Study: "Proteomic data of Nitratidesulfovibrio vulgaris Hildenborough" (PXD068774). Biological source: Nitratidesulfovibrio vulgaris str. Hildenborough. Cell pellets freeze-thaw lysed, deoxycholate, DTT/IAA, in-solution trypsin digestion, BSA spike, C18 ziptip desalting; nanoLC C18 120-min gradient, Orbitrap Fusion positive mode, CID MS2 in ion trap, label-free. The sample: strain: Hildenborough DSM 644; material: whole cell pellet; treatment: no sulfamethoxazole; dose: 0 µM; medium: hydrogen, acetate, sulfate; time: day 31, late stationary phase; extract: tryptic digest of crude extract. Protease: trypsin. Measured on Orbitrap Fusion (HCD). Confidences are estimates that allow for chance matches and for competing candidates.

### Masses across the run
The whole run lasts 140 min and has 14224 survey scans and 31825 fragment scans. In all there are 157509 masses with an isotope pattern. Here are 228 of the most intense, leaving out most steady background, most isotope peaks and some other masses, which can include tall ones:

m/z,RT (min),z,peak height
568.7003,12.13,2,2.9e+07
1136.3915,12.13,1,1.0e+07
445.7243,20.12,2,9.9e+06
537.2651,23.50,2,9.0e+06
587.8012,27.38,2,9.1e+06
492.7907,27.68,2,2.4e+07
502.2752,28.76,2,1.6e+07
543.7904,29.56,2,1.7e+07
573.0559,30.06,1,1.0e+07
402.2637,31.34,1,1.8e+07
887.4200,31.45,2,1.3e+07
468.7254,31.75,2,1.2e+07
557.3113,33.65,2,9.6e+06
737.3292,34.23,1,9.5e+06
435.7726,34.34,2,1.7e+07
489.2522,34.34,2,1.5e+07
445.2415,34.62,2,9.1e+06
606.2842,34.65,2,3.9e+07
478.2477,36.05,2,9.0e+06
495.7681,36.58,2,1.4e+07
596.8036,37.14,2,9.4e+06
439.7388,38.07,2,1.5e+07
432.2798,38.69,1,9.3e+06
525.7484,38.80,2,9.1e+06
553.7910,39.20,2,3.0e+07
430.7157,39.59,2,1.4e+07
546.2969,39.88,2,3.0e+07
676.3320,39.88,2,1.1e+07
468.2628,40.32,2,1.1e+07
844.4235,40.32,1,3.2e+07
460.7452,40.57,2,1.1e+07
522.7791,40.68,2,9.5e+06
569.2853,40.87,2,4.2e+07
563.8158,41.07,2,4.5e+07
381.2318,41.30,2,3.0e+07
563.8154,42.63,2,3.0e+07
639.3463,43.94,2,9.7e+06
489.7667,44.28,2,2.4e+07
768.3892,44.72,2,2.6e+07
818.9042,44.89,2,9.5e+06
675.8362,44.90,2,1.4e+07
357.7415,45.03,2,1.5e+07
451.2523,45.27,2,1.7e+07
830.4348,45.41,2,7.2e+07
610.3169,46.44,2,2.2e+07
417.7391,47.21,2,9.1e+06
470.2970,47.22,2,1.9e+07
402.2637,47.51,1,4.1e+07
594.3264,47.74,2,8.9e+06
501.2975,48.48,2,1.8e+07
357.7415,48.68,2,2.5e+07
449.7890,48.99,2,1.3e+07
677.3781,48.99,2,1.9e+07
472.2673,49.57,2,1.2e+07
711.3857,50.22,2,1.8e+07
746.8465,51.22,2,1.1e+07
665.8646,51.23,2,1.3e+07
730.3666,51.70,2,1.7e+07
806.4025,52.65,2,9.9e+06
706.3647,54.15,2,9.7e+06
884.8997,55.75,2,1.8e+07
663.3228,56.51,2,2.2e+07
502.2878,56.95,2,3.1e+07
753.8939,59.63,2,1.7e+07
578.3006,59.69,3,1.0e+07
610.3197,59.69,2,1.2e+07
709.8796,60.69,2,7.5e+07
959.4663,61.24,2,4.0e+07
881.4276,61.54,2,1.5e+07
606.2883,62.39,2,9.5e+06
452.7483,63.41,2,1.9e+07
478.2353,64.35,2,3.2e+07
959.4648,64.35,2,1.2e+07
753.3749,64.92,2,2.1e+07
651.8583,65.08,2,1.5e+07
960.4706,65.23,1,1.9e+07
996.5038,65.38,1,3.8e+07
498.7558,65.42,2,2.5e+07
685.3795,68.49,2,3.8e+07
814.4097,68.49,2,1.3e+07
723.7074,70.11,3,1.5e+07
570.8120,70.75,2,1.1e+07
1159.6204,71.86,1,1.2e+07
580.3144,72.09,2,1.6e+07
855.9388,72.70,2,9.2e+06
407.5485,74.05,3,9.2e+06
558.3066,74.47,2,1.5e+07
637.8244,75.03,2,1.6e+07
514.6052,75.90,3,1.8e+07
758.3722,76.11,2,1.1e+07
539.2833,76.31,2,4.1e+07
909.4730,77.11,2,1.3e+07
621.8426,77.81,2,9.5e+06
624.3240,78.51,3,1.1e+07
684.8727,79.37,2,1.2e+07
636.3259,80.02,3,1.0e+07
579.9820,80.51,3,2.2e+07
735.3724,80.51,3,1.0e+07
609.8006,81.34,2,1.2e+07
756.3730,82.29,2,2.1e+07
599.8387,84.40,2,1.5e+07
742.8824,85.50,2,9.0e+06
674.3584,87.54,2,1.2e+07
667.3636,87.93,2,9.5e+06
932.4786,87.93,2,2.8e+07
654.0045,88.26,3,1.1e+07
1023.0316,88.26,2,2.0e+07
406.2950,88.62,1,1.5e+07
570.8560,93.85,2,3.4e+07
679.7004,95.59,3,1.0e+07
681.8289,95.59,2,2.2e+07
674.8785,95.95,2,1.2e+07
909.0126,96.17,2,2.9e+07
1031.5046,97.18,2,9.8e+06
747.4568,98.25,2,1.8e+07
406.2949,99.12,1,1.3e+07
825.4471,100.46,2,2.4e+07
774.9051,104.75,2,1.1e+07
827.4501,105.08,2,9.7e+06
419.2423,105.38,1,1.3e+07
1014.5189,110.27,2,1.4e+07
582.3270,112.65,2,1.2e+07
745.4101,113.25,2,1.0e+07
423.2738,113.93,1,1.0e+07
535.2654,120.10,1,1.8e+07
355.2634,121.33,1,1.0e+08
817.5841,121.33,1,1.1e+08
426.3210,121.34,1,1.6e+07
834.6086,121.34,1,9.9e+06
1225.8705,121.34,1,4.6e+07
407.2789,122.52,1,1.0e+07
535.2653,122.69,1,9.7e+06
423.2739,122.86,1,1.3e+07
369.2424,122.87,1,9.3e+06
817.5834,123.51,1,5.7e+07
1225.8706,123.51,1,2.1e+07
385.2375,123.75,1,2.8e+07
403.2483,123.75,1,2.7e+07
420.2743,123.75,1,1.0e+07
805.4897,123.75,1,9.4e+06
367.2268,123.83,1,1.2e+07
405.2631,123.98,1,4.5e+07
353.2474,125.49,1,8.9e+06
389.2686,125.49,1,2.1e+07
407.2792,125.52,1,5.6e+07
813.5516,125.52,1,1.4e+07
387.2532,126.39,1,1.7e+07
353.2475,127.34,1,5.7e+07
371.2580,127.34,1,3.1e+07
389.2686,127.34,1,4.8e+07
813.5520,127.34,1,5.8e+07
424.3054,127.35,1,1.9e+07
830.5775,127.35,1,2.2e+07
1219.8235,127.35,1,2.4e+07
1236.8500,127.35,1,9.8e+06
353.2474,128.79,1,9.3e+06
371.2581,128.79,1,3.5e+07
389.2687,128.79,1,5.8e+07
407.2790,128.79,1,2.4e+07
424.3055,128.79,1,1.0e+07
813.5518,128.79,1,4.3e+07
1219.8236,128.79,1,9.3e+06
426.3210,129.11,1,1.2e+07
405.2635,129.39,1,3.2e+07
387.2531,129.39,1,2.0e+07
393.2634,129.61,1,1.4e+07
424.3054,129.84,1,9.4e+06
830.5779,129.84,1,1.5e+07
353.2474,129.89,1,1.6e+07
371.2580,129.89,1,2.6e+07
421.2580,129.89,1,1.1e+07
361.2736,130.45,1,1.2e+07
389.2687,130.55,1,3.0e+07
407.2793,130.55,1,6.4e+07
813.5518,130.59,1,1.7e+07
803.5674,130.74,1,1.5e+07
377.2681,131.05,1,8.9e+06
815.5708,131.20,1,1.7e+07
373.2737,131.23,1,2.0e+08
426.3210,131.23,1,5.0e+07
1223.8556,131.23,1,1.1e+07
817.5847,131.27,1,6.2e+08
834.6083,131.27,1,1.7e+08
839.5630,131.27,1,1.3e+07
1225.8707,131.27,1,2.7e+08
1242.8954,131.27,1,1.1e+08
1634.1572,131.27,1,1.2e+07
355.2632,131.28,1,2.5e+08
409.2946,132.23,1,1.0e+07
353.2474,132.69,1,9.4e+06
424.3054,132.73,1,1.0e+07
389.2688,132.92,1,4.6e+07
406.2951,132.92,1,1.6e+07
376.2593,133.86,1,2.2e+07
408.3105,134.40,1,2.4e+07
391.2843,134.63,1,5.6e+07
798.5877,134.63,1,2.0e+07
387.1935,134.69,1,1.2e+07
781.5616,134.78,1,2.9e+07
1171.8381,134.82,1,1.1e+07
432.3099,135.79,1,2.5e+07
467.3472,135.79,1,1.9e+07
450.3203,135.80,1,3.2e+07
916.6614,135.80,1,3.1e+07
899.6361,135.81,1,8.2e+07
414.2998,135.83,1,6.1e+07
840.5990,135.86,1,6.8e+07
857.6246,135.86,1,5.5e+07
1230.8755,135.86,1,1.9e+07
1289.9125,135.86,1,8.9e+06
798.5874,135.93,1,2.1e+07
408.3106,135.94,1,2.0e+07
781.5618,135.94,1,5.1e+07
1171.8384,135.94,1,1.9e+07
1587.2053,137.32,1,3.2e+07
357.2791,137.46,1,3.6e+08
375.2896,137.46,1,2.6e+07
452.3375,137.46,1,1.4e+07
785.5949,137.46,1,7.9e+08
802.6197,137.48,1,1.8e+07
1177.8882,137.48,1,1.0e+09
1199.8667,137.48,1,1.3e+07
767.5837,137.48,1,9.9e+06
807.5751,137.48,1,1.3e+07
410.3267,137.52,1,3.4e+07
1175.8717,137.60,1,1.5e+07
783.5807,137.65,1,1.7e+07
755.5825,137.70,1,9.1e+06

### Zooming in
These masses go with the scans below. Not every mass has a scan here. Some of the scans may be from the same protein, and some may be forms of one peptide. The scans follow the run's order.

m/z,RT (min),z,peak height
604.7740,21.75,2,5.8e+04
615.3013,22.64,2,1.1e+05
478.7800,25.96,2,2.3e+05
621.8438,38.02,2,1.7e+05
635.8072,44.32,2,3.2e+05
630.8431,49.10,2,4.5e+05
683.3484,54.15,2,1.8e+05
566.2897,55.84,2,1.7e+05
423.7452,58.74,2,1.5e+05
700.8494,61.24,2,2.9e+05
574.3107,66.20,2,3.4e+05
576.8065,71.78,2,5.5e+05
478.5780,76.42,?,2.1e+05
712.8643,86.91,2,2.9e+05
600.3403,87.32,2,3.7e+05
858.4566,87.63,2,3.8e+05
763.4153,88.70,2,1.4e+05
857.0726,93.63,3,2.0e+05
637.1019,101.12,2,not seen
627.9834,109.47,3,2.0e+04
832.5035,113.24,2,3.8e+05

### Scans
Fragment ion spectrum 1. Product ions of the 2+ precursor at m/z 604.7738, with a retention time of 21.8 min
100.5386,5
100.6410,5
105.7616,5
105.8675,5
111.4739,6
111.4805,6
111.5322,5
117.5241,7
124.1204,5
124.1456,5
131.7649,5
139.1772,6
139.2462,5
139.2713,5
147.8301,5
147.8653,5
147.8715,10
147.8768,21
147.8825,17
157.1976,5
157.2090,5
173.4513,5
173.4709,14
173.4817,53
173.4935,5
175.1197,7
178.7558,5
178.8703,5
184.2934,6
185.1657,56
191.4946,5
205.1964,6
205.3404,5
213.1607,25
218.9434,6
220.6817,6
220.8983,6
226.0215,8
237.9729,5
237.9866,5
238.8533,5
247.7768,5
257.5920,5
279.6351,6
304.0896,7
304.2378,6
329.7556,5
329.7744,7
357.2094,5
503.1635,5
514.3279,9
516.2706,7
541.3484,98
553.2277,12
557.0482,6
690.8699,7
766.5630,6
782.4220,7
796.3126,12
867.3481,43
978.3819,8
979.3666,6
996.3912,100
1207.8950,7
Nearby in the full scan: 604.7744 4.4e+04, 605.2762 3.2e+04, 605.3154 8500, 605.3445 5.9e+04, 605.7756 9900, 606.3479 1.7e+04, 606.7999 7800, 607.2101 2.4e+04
Marked peaks: 175.1197 is y1, 553.2277 is y4, 796.3126 is y6, 867.3481 is y7, 996.3912 is y8, 213.1607 is b2, 978.3819 is y8-H2O, 979.3666 is y8-NH3, 185.1657 is a2
Candidates:
1) VIEANESC(+57.02)MR	99%

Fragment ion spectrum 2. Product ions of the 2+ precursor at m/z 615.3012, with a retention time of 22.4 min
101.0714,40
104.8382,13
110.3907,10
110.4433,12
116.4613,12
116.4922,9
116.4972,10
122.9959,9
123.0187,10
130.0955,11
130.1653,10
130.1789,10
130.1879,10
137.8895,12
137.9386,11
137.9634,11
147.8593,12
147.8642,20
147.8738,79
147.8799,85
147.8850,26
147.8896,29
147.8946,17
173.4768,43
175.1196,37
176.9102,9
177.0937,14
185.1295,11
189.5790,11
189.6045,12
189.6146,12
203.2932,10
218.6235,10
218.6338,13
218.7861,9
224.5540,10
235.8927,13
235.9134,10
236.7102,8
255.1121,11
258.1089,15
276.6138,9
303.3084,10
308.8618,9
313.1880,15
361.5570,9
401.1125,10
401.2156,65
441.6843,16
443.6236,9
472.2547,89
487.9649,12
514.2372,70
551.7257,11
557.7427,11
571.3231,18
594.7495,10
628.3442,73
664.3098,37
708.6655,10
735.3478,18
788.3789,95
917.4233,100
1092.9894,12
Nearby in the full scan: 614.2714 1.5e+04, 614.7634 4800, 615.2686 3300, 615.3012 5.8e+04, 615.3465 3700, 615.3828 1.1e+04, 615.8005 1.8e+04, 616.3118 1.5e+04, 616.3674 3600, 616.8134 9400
Marked peaks: 175.1196 is y1, 401.2156 is y3, 472.2547 is y4, 571.3231 is y5, 628.3442 is y6, 788.3789 is y7, 917.4233 is y8, 185.1295 is b2, 313.1880 is b3, 514.2372 is y9-H2O 2+, 101.0714 is Q immonium
Candidates:
1) LAQEC(+57.02)GVAPER	99%

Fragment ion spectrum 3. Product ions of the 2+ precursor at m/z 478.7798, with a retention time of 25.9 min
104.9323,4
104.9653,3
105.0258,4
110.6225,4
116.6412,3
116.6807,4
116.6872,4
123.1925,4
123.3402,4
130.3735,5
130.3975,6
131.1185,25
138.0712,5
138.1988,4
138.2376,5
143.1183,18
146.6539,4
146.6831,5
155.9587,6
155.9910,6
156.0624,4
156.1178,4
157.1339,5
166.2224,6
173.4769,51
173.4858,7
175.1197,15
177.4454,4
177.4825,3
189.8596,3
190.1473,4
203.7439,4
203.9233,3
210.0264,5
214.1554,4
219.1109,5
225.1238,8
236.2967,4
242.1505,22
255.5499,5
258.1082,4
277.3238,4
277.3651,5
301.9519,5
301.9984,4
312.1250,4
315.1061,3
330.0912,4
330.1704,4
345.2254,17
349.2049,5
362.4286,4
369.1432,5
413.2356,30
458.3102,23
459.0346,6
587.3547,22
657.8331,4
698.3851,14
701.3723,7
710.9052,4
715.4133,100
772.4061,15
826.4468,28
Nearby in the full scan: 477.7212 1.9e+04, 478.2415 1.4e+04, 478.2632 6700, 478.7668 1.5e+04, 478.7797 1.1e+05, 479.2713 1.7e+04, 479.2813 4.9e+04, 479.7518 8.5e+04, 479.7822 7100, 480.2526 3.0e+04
Marked peaks: 175.1197 is y1, 345.2254 is y3, 458.3102 is y4, 587.3547 is y5, 715.4133 is y6, 242.1505 is b2, 698.3851 is y6-NH3, 349.2049 is y6-H2O 2+, 826.4468 is y7-NH3, 413.2356 is y7-H2O 2+, 225.1238 is b2-NH3, 214.1554 is a2, 258.1082 is internal-QE
Candidates:
1) LQQEIAVR	90%

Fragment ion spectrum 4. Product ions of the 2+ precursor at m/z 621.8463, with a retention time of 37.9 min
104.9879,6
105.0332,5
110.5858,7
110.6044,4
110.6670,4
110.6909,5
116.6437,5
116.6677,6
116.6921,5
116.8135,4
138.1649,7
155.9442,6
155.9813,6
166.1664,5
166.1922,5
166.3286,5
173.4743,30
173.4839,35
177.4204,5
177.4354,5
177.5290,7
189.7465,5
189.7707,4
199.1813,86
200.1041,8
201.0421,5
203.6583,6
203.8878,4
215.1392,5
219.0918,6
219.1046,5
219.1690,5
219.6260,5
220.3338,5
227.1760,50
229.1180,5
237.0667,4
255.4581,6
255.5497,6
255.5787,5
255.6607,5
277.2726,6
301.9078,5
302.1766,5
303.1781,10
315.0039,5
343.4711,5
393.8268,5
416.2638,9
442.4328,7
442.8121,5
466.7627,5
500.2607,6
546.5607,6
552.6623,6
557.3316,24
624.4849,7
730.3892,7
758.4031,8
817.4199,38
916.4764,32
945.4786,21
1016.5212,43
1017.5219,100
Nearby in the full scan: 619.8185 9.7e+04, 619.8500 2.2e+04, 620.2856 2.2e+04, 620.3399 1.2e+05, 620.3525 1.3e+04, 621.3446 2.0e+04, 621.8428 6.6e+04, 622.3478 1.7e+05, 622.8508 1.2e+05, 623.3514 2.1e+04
Marked peaks: 303.1781 is y3, 416.2638 is y4, 730.3892 is y7, 817.4199 is y8, 945.4786 is y9, 1016.5212 is y10, 227.1760 is b2, 199.1813 is a2
Candidates:
1) LLAQSNAEIAGR	99%
Probably co-isolated: ILTGTSNPELAK (2+, m/z 622.35): 557.3316 is y5, 758.4031 is y7, 916.4764 is y9, 1017.5219 is y10

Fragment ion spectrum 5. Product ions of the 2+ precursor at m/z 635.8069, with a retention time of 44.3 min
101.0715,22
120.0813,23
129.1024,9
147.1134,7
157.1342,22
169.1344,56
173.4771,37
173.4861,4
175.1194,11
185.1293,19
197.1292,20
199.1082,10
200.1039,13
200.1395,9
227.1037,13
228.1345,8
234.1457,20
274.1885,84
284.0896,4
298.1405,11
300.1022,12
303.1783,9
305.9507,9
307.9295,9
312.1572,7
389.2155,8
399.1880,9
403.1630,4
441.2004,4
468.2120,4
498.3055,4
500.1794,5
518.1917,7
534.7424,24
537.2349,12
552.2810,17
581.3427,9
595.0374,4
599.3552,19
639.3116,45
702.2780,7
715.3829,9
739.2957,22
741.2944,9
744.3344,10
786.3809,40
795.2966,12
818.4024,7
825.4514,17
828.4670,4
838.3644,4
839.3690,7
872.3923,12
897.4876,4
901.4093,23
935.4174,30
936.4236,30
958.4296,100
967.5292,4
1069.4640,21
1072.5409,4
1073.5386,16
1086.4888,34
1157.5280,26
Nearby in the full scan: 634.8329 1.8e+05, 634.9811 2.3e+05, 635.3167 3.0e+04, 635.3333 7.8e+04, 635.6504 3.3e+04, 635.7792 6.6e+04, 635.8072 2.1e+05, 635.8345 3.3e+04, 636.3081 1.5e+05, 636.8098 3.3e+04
Marked peaks: 175.1194 is y1, 274.1885 is y2, 389.2155 is y3, 552.2810 is y4, 639.3116 is y5, 786.3809 is y6, 901.4093 is y7, 958.4296 is y8, 1086.4888 is y9, 1157.5280 is y10, 185.1293 is b2, 1069.4640 is y9-NH3, 534.7424 is y9-H2O 2+, 468.2120 is b5-NH3, 157.1342 is a2, 200.1039 is internal-AQ, 101.0715 is Q immonium, 120.0813 is F immonium
Candidates:
1) IAQGDFSYDVR	99%
Probably co-isolated: KQVAATPEAAPVSDMGDSK (3+, m/z 634.65): 147.1134 is y1, 234.1457 is y2, 498.3055 is b5, 537.2349 is y5, 599.3552 is b6, 739.2957 is y7, 825.4514 is b8, 838.3644 is y8, 935.4174 is y9, 967.5292 is b10

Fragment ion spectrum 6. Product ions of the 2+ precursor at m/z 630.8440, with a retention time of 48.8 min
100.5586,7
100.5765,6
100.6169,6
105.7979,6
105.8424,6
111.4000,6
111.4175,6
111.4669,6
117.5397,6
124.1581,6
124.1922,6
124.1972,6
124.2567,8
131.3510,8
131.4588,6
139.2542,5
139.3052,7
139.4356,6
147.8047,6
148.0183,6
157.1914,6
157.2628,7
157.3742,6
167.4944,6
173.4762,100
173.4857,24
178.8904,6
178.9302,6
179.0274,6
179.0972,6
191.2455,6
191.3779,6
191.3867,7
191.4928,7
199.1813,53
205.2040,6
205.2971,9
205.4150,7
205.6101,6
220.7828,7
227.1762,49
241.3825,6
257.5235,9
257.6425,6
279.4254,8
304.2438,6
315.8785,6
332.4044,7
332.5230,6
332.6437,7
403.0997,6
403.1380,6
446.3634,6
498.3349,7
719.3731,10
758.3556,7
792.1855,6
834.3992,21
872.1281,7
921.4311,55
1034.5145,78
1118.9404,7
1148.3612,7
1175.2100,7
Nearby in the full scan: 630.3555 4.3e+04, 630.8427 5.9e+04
Marked peaks: 719.3731 is y6, 834.3992 is y7, 921.4311 is y8, 1034.5145 is y9, 227.1762 is b2, 199.1813 is a2
Candidates:
1) LLLSDSTNIER	90%

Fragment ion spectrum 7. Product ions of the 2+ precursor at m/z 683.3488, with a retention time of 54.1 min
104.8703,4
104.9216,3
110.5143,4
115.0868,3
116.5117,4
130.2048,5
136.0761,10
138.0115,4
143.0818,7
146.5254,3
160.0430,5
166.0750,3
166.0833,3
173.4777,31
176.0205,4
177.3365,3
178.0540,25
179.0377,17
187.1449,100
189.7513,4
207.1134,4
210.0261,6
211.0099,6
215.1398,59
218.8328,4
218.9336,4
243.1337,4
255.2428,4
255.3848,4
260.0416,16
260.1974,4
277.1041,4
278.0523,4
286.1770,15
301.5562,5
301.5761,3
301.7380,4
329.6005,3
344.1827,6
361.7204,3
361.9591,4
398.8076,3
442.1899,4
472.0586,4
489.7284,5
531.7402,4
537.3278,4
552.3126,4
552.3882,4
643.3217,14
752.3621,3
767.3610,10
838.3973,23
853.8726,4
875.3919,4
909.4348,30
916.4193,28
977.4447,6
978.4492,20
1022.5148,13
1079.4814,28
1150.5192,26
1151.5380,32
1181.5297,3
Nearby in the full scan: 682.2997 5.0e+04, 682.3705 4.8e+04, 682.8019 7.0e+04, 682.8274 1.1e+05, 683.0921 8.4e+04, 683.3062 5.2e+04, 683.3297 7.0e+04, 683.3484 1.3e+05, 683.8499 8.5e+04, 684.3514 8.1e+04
Marked peaks: 260.1974 is y2, 767.3610 is y6, 838.3973 is y7, 909.4348 is y8, 1022.5148 is y9, 215.1398 is b2, 344.1827 is b3, 187.1449 is a2, 115.0868 is internal-AA-CO, 143.0818 is internal-AA, 243.1337 is internal-LE, 136.0761 is Y immonium
Candidates:
1) TLELAANDYDLK	99%

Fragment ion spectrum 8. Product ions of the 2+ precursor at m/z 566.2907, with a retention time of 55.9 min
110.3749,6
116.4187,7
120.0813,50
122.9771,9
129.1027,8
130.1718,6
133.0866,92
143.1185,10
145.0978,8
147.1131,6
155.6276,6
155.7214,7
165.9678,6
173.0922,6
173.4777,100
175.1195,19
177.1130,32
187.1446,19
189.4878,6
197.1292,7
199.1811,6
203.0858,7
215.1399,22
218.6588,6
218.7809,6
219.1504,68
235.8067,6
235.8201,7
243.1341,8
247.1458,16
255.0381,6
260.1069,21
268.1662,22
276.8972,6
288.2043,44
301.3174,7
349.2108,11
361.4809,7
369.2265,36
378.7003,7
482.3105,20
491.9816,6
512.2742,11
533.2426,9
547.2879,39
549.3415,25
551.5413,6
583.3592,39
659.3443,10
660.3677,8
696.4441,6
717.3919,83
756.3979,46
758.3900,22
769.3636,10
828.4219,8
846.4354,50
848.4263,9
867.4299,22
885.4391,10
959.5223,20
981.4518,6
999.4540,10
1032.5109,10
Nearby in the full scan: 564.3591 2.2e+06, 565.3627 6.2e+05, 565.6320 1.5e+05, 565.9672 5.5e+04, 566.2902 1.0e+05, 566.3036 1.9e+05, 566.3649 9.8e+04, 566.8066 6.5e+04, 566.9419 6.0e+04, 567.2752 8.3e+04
Marked peaks: 147.1131 is y1, 349.2108 is y3, 512.2742 is y4, 659.3443 is y5, 756.3979 is y6, 378.7003 is y6 2+, 885.4391 is y7, 1032.5109 is y8, 247.1458 is b2, 129.1027 is y1-H2O, 867.4299 is y7-H2O, 219.1504 is a2, 120.0813 is F immonium
Candidates:
1) VFEPFYTTK	99%
Probably co-isolated: ATLEGLGSDLR (2+, m/z 566.30): 173.0922 is b2, 175.1195 is y1, 288.2043 is y2, 547.2879 is y5, 660.3677 is y6, 717.3919 is y7, 846.4354 is y8, 959.5223 is y9

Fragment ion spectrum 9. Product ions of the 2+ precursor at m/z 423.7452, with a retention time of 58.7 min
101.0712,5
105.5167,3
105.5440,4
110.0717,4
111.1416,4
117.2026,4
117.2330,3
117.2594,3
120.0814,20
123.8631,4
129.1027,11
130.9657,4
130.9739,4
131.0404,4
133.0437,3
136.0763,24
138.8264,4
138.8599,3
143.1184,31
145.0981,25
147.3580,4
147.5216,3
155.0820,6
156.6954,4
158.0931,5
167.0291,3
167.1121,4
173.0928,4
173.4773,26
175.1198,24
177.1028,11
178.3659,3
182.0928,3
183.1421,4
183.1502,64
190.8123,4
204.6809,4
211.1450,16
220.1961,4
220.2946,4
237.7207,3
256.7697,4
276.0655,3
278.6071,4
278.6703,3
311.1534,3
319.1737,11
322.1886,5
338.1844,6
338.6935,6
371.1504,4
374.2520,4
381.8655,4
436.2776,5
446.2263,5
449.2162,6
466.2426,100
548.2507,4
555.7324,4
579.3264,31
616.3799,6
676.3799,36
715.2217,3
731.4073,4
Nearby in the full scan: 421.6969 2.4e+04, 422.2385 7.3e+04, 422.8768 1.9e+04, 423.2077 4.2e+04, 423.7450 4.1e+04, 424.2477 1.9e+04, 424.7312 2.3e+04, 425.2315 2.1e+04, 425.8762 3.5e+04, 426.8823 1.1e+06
Marked peaks: 175.1198 is y1, 319.1737 is y3, 466.2426 is y4, 579.3264 is y5, 676.3799 is y6, 338.6935 is y6 2+, 158.0931 is y1-NH3, 449.2162 is y4-NH3, 143.1184 is a2, 183.1502 is internal-IP-CO, 211.1450 is internal-IP, 120.0814 is F immonium
Candidates:
1) GIPIFGSR	90%

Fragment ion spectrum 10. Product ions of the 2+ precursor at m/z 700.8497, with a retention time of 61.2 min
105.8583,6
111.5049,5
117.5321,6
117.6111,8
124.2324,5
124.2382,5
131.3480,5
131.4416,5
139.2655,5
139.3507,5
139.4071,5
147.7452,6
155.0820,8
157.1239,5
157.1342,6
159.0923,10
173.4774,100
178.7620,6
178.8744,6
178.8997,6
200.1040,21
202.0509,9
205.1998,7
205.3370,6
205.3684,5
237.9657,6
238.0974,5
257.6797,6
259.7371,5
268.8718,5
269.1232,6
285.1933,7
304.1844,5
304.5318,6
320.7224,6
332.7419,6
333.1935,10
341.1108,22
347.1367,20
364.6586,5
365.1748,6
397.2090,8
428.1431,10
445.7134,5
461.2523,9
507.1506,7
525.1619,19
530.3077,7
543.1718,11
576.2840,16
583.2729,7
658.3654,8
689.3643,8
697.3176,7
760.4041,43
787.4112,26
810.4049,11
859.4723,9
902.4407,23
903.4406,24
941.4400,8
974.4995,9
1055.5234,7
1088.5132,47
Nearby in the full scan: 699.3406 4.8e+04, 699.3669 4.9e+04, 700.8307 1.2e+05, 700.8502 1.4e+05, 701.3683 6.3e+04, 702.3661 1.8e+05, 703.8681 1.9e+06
Marked peaks: 530.3077 is y5, 658.3654 is y6, 787.4112 is y7, 902.4407 is y8, 1088.5132 is y9, 200.1040 is b3, 159.0923 is W immonium, 903.4406 is y8 iso1
Candidates:
1) GAAIWDEQGNALR	99%

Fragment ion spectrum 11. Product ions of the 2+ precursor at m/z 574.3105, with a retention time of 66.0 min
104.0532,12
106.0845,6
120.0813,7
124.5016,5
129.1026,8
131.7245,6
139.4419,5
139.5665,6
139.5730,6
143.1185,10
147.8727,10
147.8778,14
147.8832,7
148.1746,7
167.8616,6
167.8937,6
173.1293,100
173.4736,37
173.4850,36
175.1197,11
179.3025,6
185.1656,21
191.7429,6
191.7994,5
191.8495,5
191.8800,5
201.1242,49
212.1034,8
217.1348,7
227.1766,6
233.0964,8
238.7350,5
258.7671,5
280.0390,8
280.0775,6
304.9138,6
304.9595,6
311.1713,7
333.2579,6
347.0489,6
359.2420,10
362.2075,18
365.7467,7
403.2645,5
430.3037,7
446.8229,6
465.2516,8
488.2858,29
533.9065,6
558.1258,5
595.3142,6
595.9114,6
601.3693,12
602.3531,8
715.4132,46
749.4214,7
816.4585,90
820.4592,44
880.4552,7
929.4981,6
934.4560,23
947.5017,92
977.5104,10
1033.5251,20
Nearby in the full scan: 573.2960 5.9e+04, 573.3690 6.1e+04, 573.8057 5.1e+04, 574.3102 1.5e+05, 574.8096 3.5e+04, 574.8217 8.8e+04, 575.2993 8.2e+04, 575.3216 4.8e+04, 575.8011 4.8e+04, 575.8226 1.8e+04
Marked peaks: 175.1197 is y1, 359.2420 is y3, 488.2858 is y4, 601.3693 is y5, 715.4132 is y6, 816.4585 is y7, 947.5017 is y8, 201.1242 is b2, 929.4981 is y8-H2O, 465.2516 is y8-H2O 2+, 173.1293 is a2, 233.0964 is internal-MT, 104.0532 is M immonium
Candidates:
1) SLMTNIELAR	99%
Probably co-isolated: GATVAFGDIGLK (2+, m/z 574.82): 430.3037 is y4, 602.3531 is y6, 749.4214 is y7, 820.4592 is y8

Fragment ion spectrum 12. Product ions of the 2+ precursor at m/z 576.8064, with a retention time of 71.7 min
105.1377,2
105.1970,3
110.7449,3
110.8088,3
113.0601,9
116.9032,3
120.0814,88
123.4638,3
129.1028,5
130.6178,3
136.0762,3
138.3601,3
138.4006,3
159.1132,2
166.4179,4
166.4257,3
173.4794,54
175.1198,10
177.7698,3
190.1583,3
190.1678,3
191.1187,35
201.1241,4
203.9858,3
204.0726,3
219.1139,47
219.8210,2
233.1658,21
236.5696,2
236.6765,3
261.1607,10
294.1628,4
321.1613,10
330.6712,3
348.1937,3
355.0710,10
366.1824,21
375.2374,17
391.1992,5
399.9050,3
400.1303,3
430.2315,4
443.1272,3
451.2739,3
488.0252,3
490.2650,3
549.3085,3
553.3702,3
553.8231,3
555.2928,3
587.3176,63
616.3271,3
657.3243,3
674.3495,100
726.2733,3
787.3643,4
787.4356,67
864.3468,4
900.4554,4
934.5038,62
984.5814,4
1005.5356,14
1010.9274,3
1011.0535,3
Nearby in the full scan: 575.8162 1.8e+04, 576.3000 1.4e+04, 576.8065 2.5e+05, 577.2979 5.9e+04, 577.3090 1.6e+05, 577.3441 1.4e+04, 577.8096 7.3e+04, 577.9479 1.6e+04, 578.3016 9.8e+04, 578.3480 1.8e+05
Marked peaks: 175.1198 is y1, 375.2374 is y3, 490.2650 is y4, 587.3176 is y5, 294.1628 is y5 2+, 674.3495 is y6, 787.4356 is y7, 934.5038 is y8, 1005.5356 is y9, 219.1139 is b2, 366.1824 is b3, 657.3243 is y6-NH3, 191.1187 is a2, 201.1241 is internal-LS, 233.1658 is internal-FL-CO, 261.1607 is internal-FL, 348.1937 is internal-FLS, 120.0814 is F immonium
Candidates:
1) FAFLSPDVTR	99%

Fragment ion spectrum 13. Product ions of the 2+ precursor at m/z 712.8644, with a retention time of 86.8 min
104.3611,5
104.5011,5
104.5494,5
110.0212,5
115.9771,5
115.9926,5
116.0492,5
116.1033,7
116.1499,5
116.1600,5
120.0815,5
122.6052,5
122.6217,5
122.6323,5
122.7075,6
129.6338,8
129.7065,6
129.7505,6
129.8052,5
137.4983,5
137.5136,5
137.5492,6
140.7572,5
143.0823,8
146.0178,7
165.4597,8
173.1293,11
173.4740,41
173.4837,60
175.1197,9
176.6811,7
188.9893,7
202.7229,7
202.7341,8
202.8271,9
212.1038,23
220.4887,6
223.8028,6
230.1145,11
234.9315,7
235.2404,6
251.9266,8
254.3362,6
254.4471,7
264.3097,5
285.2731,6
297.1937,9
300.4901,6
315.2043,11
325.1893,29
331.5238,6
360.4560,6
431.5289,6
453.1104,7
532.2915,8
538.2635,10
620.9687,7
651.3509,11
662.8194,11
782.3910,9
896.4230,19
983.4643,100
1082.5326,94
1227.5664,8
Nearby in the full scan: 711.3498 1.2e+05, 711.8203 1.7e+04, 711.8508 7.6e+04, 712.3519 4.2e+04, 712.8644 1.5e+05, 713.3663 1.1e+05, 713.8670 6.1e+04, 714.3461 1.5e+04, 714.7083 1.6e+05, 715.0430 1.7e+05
Marked peaks: 175.1197 is y1, 538.2635 is y4, 651.3509 is y5, 782.3910 is y6, 983.4643 is y8, 1082.5326 is y9, 143.0823 is b2, 230.1145 is b3, 212.1038 is b3-H2O, 325.1893 is b4-H2O, 120.0815 is F immonium
Candidates:
1) AASIVSNMLEFSR	99%

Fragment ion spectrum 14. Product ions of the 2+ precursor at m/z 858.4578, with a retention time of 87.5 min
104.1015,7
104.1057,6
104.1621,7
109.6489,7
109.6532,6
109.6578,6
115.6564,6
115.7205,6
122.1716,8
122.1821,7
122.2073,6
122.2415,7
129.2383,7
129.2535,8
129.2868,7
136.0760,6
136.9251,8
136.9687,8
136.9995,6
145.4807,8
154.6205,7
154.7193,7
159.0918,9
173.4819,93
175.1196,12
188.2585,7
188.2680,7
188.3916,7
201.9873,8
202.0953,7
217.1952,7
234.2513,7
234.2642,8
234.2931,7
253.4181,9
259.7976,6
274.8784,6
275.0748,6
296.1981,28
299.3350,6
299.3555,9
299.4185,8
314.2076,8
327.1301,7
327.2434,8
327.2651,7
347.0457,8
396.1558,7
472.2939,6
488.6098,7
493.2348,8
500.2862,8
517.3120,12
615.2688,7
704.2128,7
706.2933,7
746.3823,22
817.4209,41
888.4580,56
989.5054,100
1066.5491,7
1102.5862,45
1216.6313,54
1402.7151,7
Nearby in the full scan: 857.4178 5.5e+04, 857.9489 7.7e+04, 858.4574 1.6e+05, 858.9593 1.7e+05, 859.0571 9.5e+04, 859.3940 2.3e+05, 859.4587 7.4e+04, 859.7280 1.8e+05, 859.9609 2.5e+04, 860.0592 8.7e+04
Marked peaks: 175.1196 is y1, 517.3120 is y5, 746.3823 is y7, 817.4209 is y8, 888.4580 is y9, 989.5054 is y10, 1102.5862 is y11, 1216.6313 is y12, 1402.7151 is y13, 314.2076 is b3, 500.2862 is b4, 296.1981 is b3-H2O, 472.2939 is a4, 159.0918 is W immonium
Candidates:
1) VTLWNLTAANDTGLAR	99%

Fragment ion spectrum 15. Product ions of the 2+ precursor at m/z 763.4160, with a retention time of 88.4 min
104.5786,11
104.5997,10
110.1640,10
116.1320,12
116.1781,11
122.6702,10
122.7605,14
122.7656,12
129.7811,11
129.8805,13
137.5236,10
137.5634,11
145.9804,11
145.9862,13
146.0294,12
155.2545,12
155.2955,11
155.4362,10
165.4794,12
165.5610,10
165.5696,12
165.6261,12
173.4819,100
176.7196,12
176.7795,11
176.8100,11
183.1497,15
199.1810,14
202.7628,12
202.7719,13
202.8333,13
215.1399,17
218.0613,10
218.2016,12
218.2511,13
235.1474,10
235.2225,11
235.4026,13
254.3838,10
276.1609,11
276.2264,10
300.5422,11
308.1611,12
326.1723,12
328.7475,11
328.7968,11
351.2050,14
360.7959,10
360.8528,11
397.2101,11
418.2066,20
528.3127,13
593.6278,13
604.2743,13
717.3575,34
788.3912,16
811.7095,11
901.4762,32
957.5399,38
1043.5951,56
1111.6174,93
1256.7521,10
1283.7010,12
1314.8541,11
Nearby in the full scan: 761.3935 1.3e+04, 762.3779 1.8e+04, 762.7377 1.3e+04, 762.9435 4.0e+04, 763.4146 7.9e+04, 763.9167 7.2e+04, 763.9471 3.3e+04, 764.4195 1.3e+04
Marked peaks: 418.2066 is y4, 604.2743 is y6, 717.3575 is y7, 788.3912 is y8, 901.4762 is y9, 1111.6174 is y11, 1283.7010 is y13, 326.1723 is b3-H2O, 397.2101 is b4-H2O, 215.1399 is a2
Candidates:
1) ELTAPILALADGADR	99%

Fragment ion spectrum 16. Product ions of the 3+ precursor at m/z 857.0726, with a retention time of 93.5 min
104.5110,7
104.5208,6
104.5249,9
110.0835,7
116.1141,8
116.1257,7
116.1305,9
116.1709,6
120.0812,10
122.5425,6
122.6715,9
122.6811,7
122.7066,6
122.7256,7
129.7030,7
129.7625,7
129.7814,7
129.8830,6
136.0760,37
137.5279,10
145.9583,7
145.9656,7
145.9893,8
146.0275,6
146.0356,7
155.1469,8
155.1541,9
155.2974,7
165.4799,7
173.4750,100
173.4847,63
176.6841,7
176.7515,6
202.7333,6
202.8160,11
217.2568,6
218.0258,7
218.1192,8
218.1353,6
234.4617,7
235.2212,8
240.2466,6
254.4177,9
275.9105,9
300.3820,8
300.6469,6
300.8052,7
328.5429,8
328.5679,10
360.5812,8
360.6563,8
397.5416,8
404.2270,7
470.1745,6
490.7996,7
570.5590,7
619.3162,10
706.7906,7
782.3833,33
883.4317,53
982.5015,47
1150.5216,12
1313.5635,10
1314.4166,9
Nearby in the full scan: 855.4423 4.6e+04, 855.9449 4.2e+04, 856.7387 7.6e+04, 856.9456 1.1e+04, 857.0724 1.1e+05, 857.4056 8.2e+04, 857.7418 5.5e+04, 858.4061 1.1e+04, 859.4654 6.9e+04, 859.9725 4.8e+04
Marked peaks: no assignments
Candidates: no confident match
A peptide near this m/z would explain some peaks: YLSAHEQSSFYTTAVTYNTQTR (3+, m/z 856.74): 404.2270 is y3, 619.3162 is y5, 782.3833 is y6, 883.4317 is y7, 982.5015 is y8, 1150.5216 is b10

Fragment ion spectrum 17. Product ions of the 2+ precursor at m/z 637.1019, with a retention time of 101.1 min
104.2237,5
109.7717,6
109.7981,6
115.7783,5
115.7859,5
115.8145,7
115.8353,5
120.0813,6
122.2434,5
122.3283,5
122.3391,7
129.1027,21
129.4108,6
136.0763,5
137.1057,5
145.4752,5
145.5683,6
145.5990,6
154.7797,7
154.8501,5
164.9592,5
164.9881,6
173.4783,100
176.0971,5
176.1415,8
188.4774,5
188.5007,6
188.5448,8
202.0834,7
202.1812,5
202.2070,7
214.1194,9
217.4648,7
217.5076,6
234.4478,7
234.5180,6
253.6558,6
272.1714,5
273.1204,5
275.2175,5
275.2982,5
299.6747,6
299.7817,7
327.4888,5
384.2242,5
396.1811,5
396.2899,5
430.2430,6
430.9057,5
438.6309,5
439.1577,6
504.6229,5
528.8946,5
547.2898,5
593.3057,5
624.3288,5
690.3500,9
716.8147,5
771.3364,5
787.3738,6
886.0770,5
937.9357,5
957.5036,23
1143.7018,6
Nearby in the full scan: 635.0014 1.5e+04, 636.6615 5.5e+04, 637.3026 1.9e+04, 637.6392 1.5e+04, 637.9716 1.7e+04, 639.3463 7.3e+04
Marked peaks: no assignments
Candidates: unknown

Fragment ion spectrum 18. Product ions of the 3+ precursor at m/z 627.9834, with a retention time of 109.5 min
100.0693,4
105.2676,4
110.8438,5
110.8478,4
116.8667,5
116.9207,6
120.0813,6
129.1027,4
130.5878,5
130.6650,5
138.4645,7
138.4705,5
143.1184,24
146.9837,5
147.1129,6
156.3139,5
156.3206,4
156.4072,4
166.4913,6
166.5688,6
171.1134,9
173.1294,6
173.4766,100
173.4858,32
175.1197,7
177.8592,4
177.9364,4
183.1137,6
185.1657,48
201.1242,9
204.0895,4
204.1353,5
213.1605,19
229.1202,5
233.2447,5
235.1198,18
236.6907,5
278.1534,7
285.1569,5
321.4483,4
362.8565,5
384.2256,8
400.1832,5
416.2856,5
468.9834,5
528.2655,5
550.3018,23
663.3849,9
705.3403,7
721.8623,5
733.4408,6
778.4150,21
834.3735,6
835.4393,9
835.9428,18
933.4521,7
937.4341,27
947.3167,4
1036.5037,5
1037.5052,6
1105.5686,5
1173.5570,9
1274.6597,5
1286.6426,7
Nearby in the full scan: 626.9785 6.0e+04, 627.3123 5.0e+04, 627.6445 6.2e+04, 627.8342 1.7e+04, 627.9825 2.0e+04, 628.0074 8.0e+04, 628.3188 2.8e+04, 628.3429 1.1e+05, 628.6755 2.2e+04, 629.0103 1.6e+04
Marked peaks: 175.1197 is y1, 550.3018 is y4, 663.3849 is y5, 778.4150 is y6, 229.1202 is b2, 201.1242 is a2, 120.0813 is F immonium
Candidates:
1) IDPHPLEGSGTDLDLFR	90%
Probably co-isolated: LVGGVAVIHVGAATETEMK (3+, m/z 628.01): 147.1129 is y1, 213.1605 is b2, 278.1534 is y2, 937.4341 is y9, 1036.5037 is y10, 1173.5570 is y11, 1286.6426 is y12

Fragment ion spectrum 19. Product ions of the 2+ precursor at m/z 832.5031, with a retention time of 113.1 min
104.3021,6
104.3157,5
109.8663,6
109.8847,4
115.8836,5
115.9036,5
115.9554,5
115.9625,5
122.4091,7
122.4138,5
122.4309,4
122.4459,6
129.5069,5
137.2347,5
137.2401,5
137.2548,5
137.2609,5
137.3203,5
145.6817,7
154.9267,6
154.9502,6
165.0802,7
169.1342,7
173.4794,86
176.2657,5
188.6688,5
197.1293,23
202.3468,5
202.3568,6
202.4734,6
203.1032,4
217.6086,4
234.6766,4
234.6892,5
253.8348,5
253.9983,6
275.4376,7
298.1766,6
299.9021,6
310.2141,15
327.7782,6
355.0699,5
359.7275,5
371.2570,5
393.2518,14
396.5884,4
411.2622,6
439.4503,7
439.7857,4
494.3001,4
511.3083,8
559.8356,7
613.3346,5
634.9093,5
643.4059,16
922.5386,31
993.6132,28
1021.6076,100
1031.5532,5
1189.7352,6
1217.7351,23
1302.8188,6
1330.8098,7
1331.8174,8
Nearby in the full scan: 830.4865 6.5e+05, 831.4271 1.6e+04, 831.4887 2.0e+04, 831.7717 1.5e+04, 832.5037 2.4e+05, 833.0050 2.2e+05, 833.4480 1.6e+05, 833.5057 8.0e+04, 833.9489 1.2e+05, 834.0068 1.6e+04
Marked peaks: 643.4059 is y6, 613.3346 is b5, 922.5386 is b8, 1021.6076 is b9, 511.3083 is b9 2+, 559.8356 is b10 2+, 1217.7351 is b11, 1330.8098 is b12, 993.6132 is a9, 1189.7352 is a11, 1302.8188 is a12, 310.2141 is internal-PIV, 411.2622 is internal-PVIT, 1331.8174 is b12 iso1
Candidates:
1) VLERDPIVVPVITTI	90%

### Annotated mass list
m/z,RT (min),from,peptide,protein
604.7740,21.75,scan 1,VIEANESC(+57.02)MR,histidine kinase (Q726P5)
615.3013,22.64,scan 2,LAQEC(+57.02)GVAPER,rnj
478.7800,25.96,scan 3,LQQEIAVR,histidine kinase (Q726P5)
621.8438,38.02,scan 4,LLAQSNAEIAGR,histidine kinase (Q727C4)
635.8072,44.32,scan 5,IAQGDFSYDVR,histidine kinase (Q726P5)
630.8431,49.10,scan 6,LLLSDSTNIER,rnj
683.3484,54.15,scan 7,TLELAANDYDLK,histidine kinase (Q726P5)
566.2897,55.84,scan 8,VFEPFYTTK,histidine kinase (Q726P5)
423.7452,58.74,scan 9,GIPIFGSR,rnj
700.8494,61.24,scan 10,GAAIWDEQGNALR,histidine kinase (Q726P5)
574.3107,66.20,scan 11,SLMTNIELAR,rnj
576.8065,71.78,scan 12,FAFLSPDVTR,histidine kinase (Q726P5)
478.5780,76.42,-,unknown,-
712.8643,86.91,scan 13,AASIVSNMLEFSR,histidine kinase (Q726P5)
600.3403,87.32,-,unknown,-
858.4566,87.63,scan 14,VTLWNLTAANDTGLAR,histidine kinase (Q726P5)
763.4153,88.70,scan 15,ELTAPILALADGADR,histidine kinase (Q727C4)
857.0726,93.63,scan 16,unknown,-
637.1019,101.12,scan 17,unknown,-
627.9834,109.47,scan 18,IDPHPLEGSGTDLDLFR,rnj
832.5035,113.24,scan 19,VLERDPIVVPVITTI,rnj

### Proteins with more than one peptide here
- Scans 1, 3, 5, 7, 8, 10, 12, 13 and 14: 9 peptides of histidine kinase (DVU_3061, Q726P5). These scans cover residues 184-194, 229-236, 307-316, 342-354, 399-414, 429-438, 576-588, 606-617 and 702-710 of its 764 residues.
- Scans 2, 6, 9, 11, 18 and 19: 6 peptides of Ribonuclease J (rnj, Q72DQ3). These scans cover residues 91-98, 167-183, 193-203, 260-269, 404-414 and 540-554 of its 554 residues.
- Scans 4 and 15: 2 peptides of histidine kinase (DVU_2931, Q727C4). These scans cover residues 321-335 and 380-391 of its 733 residues.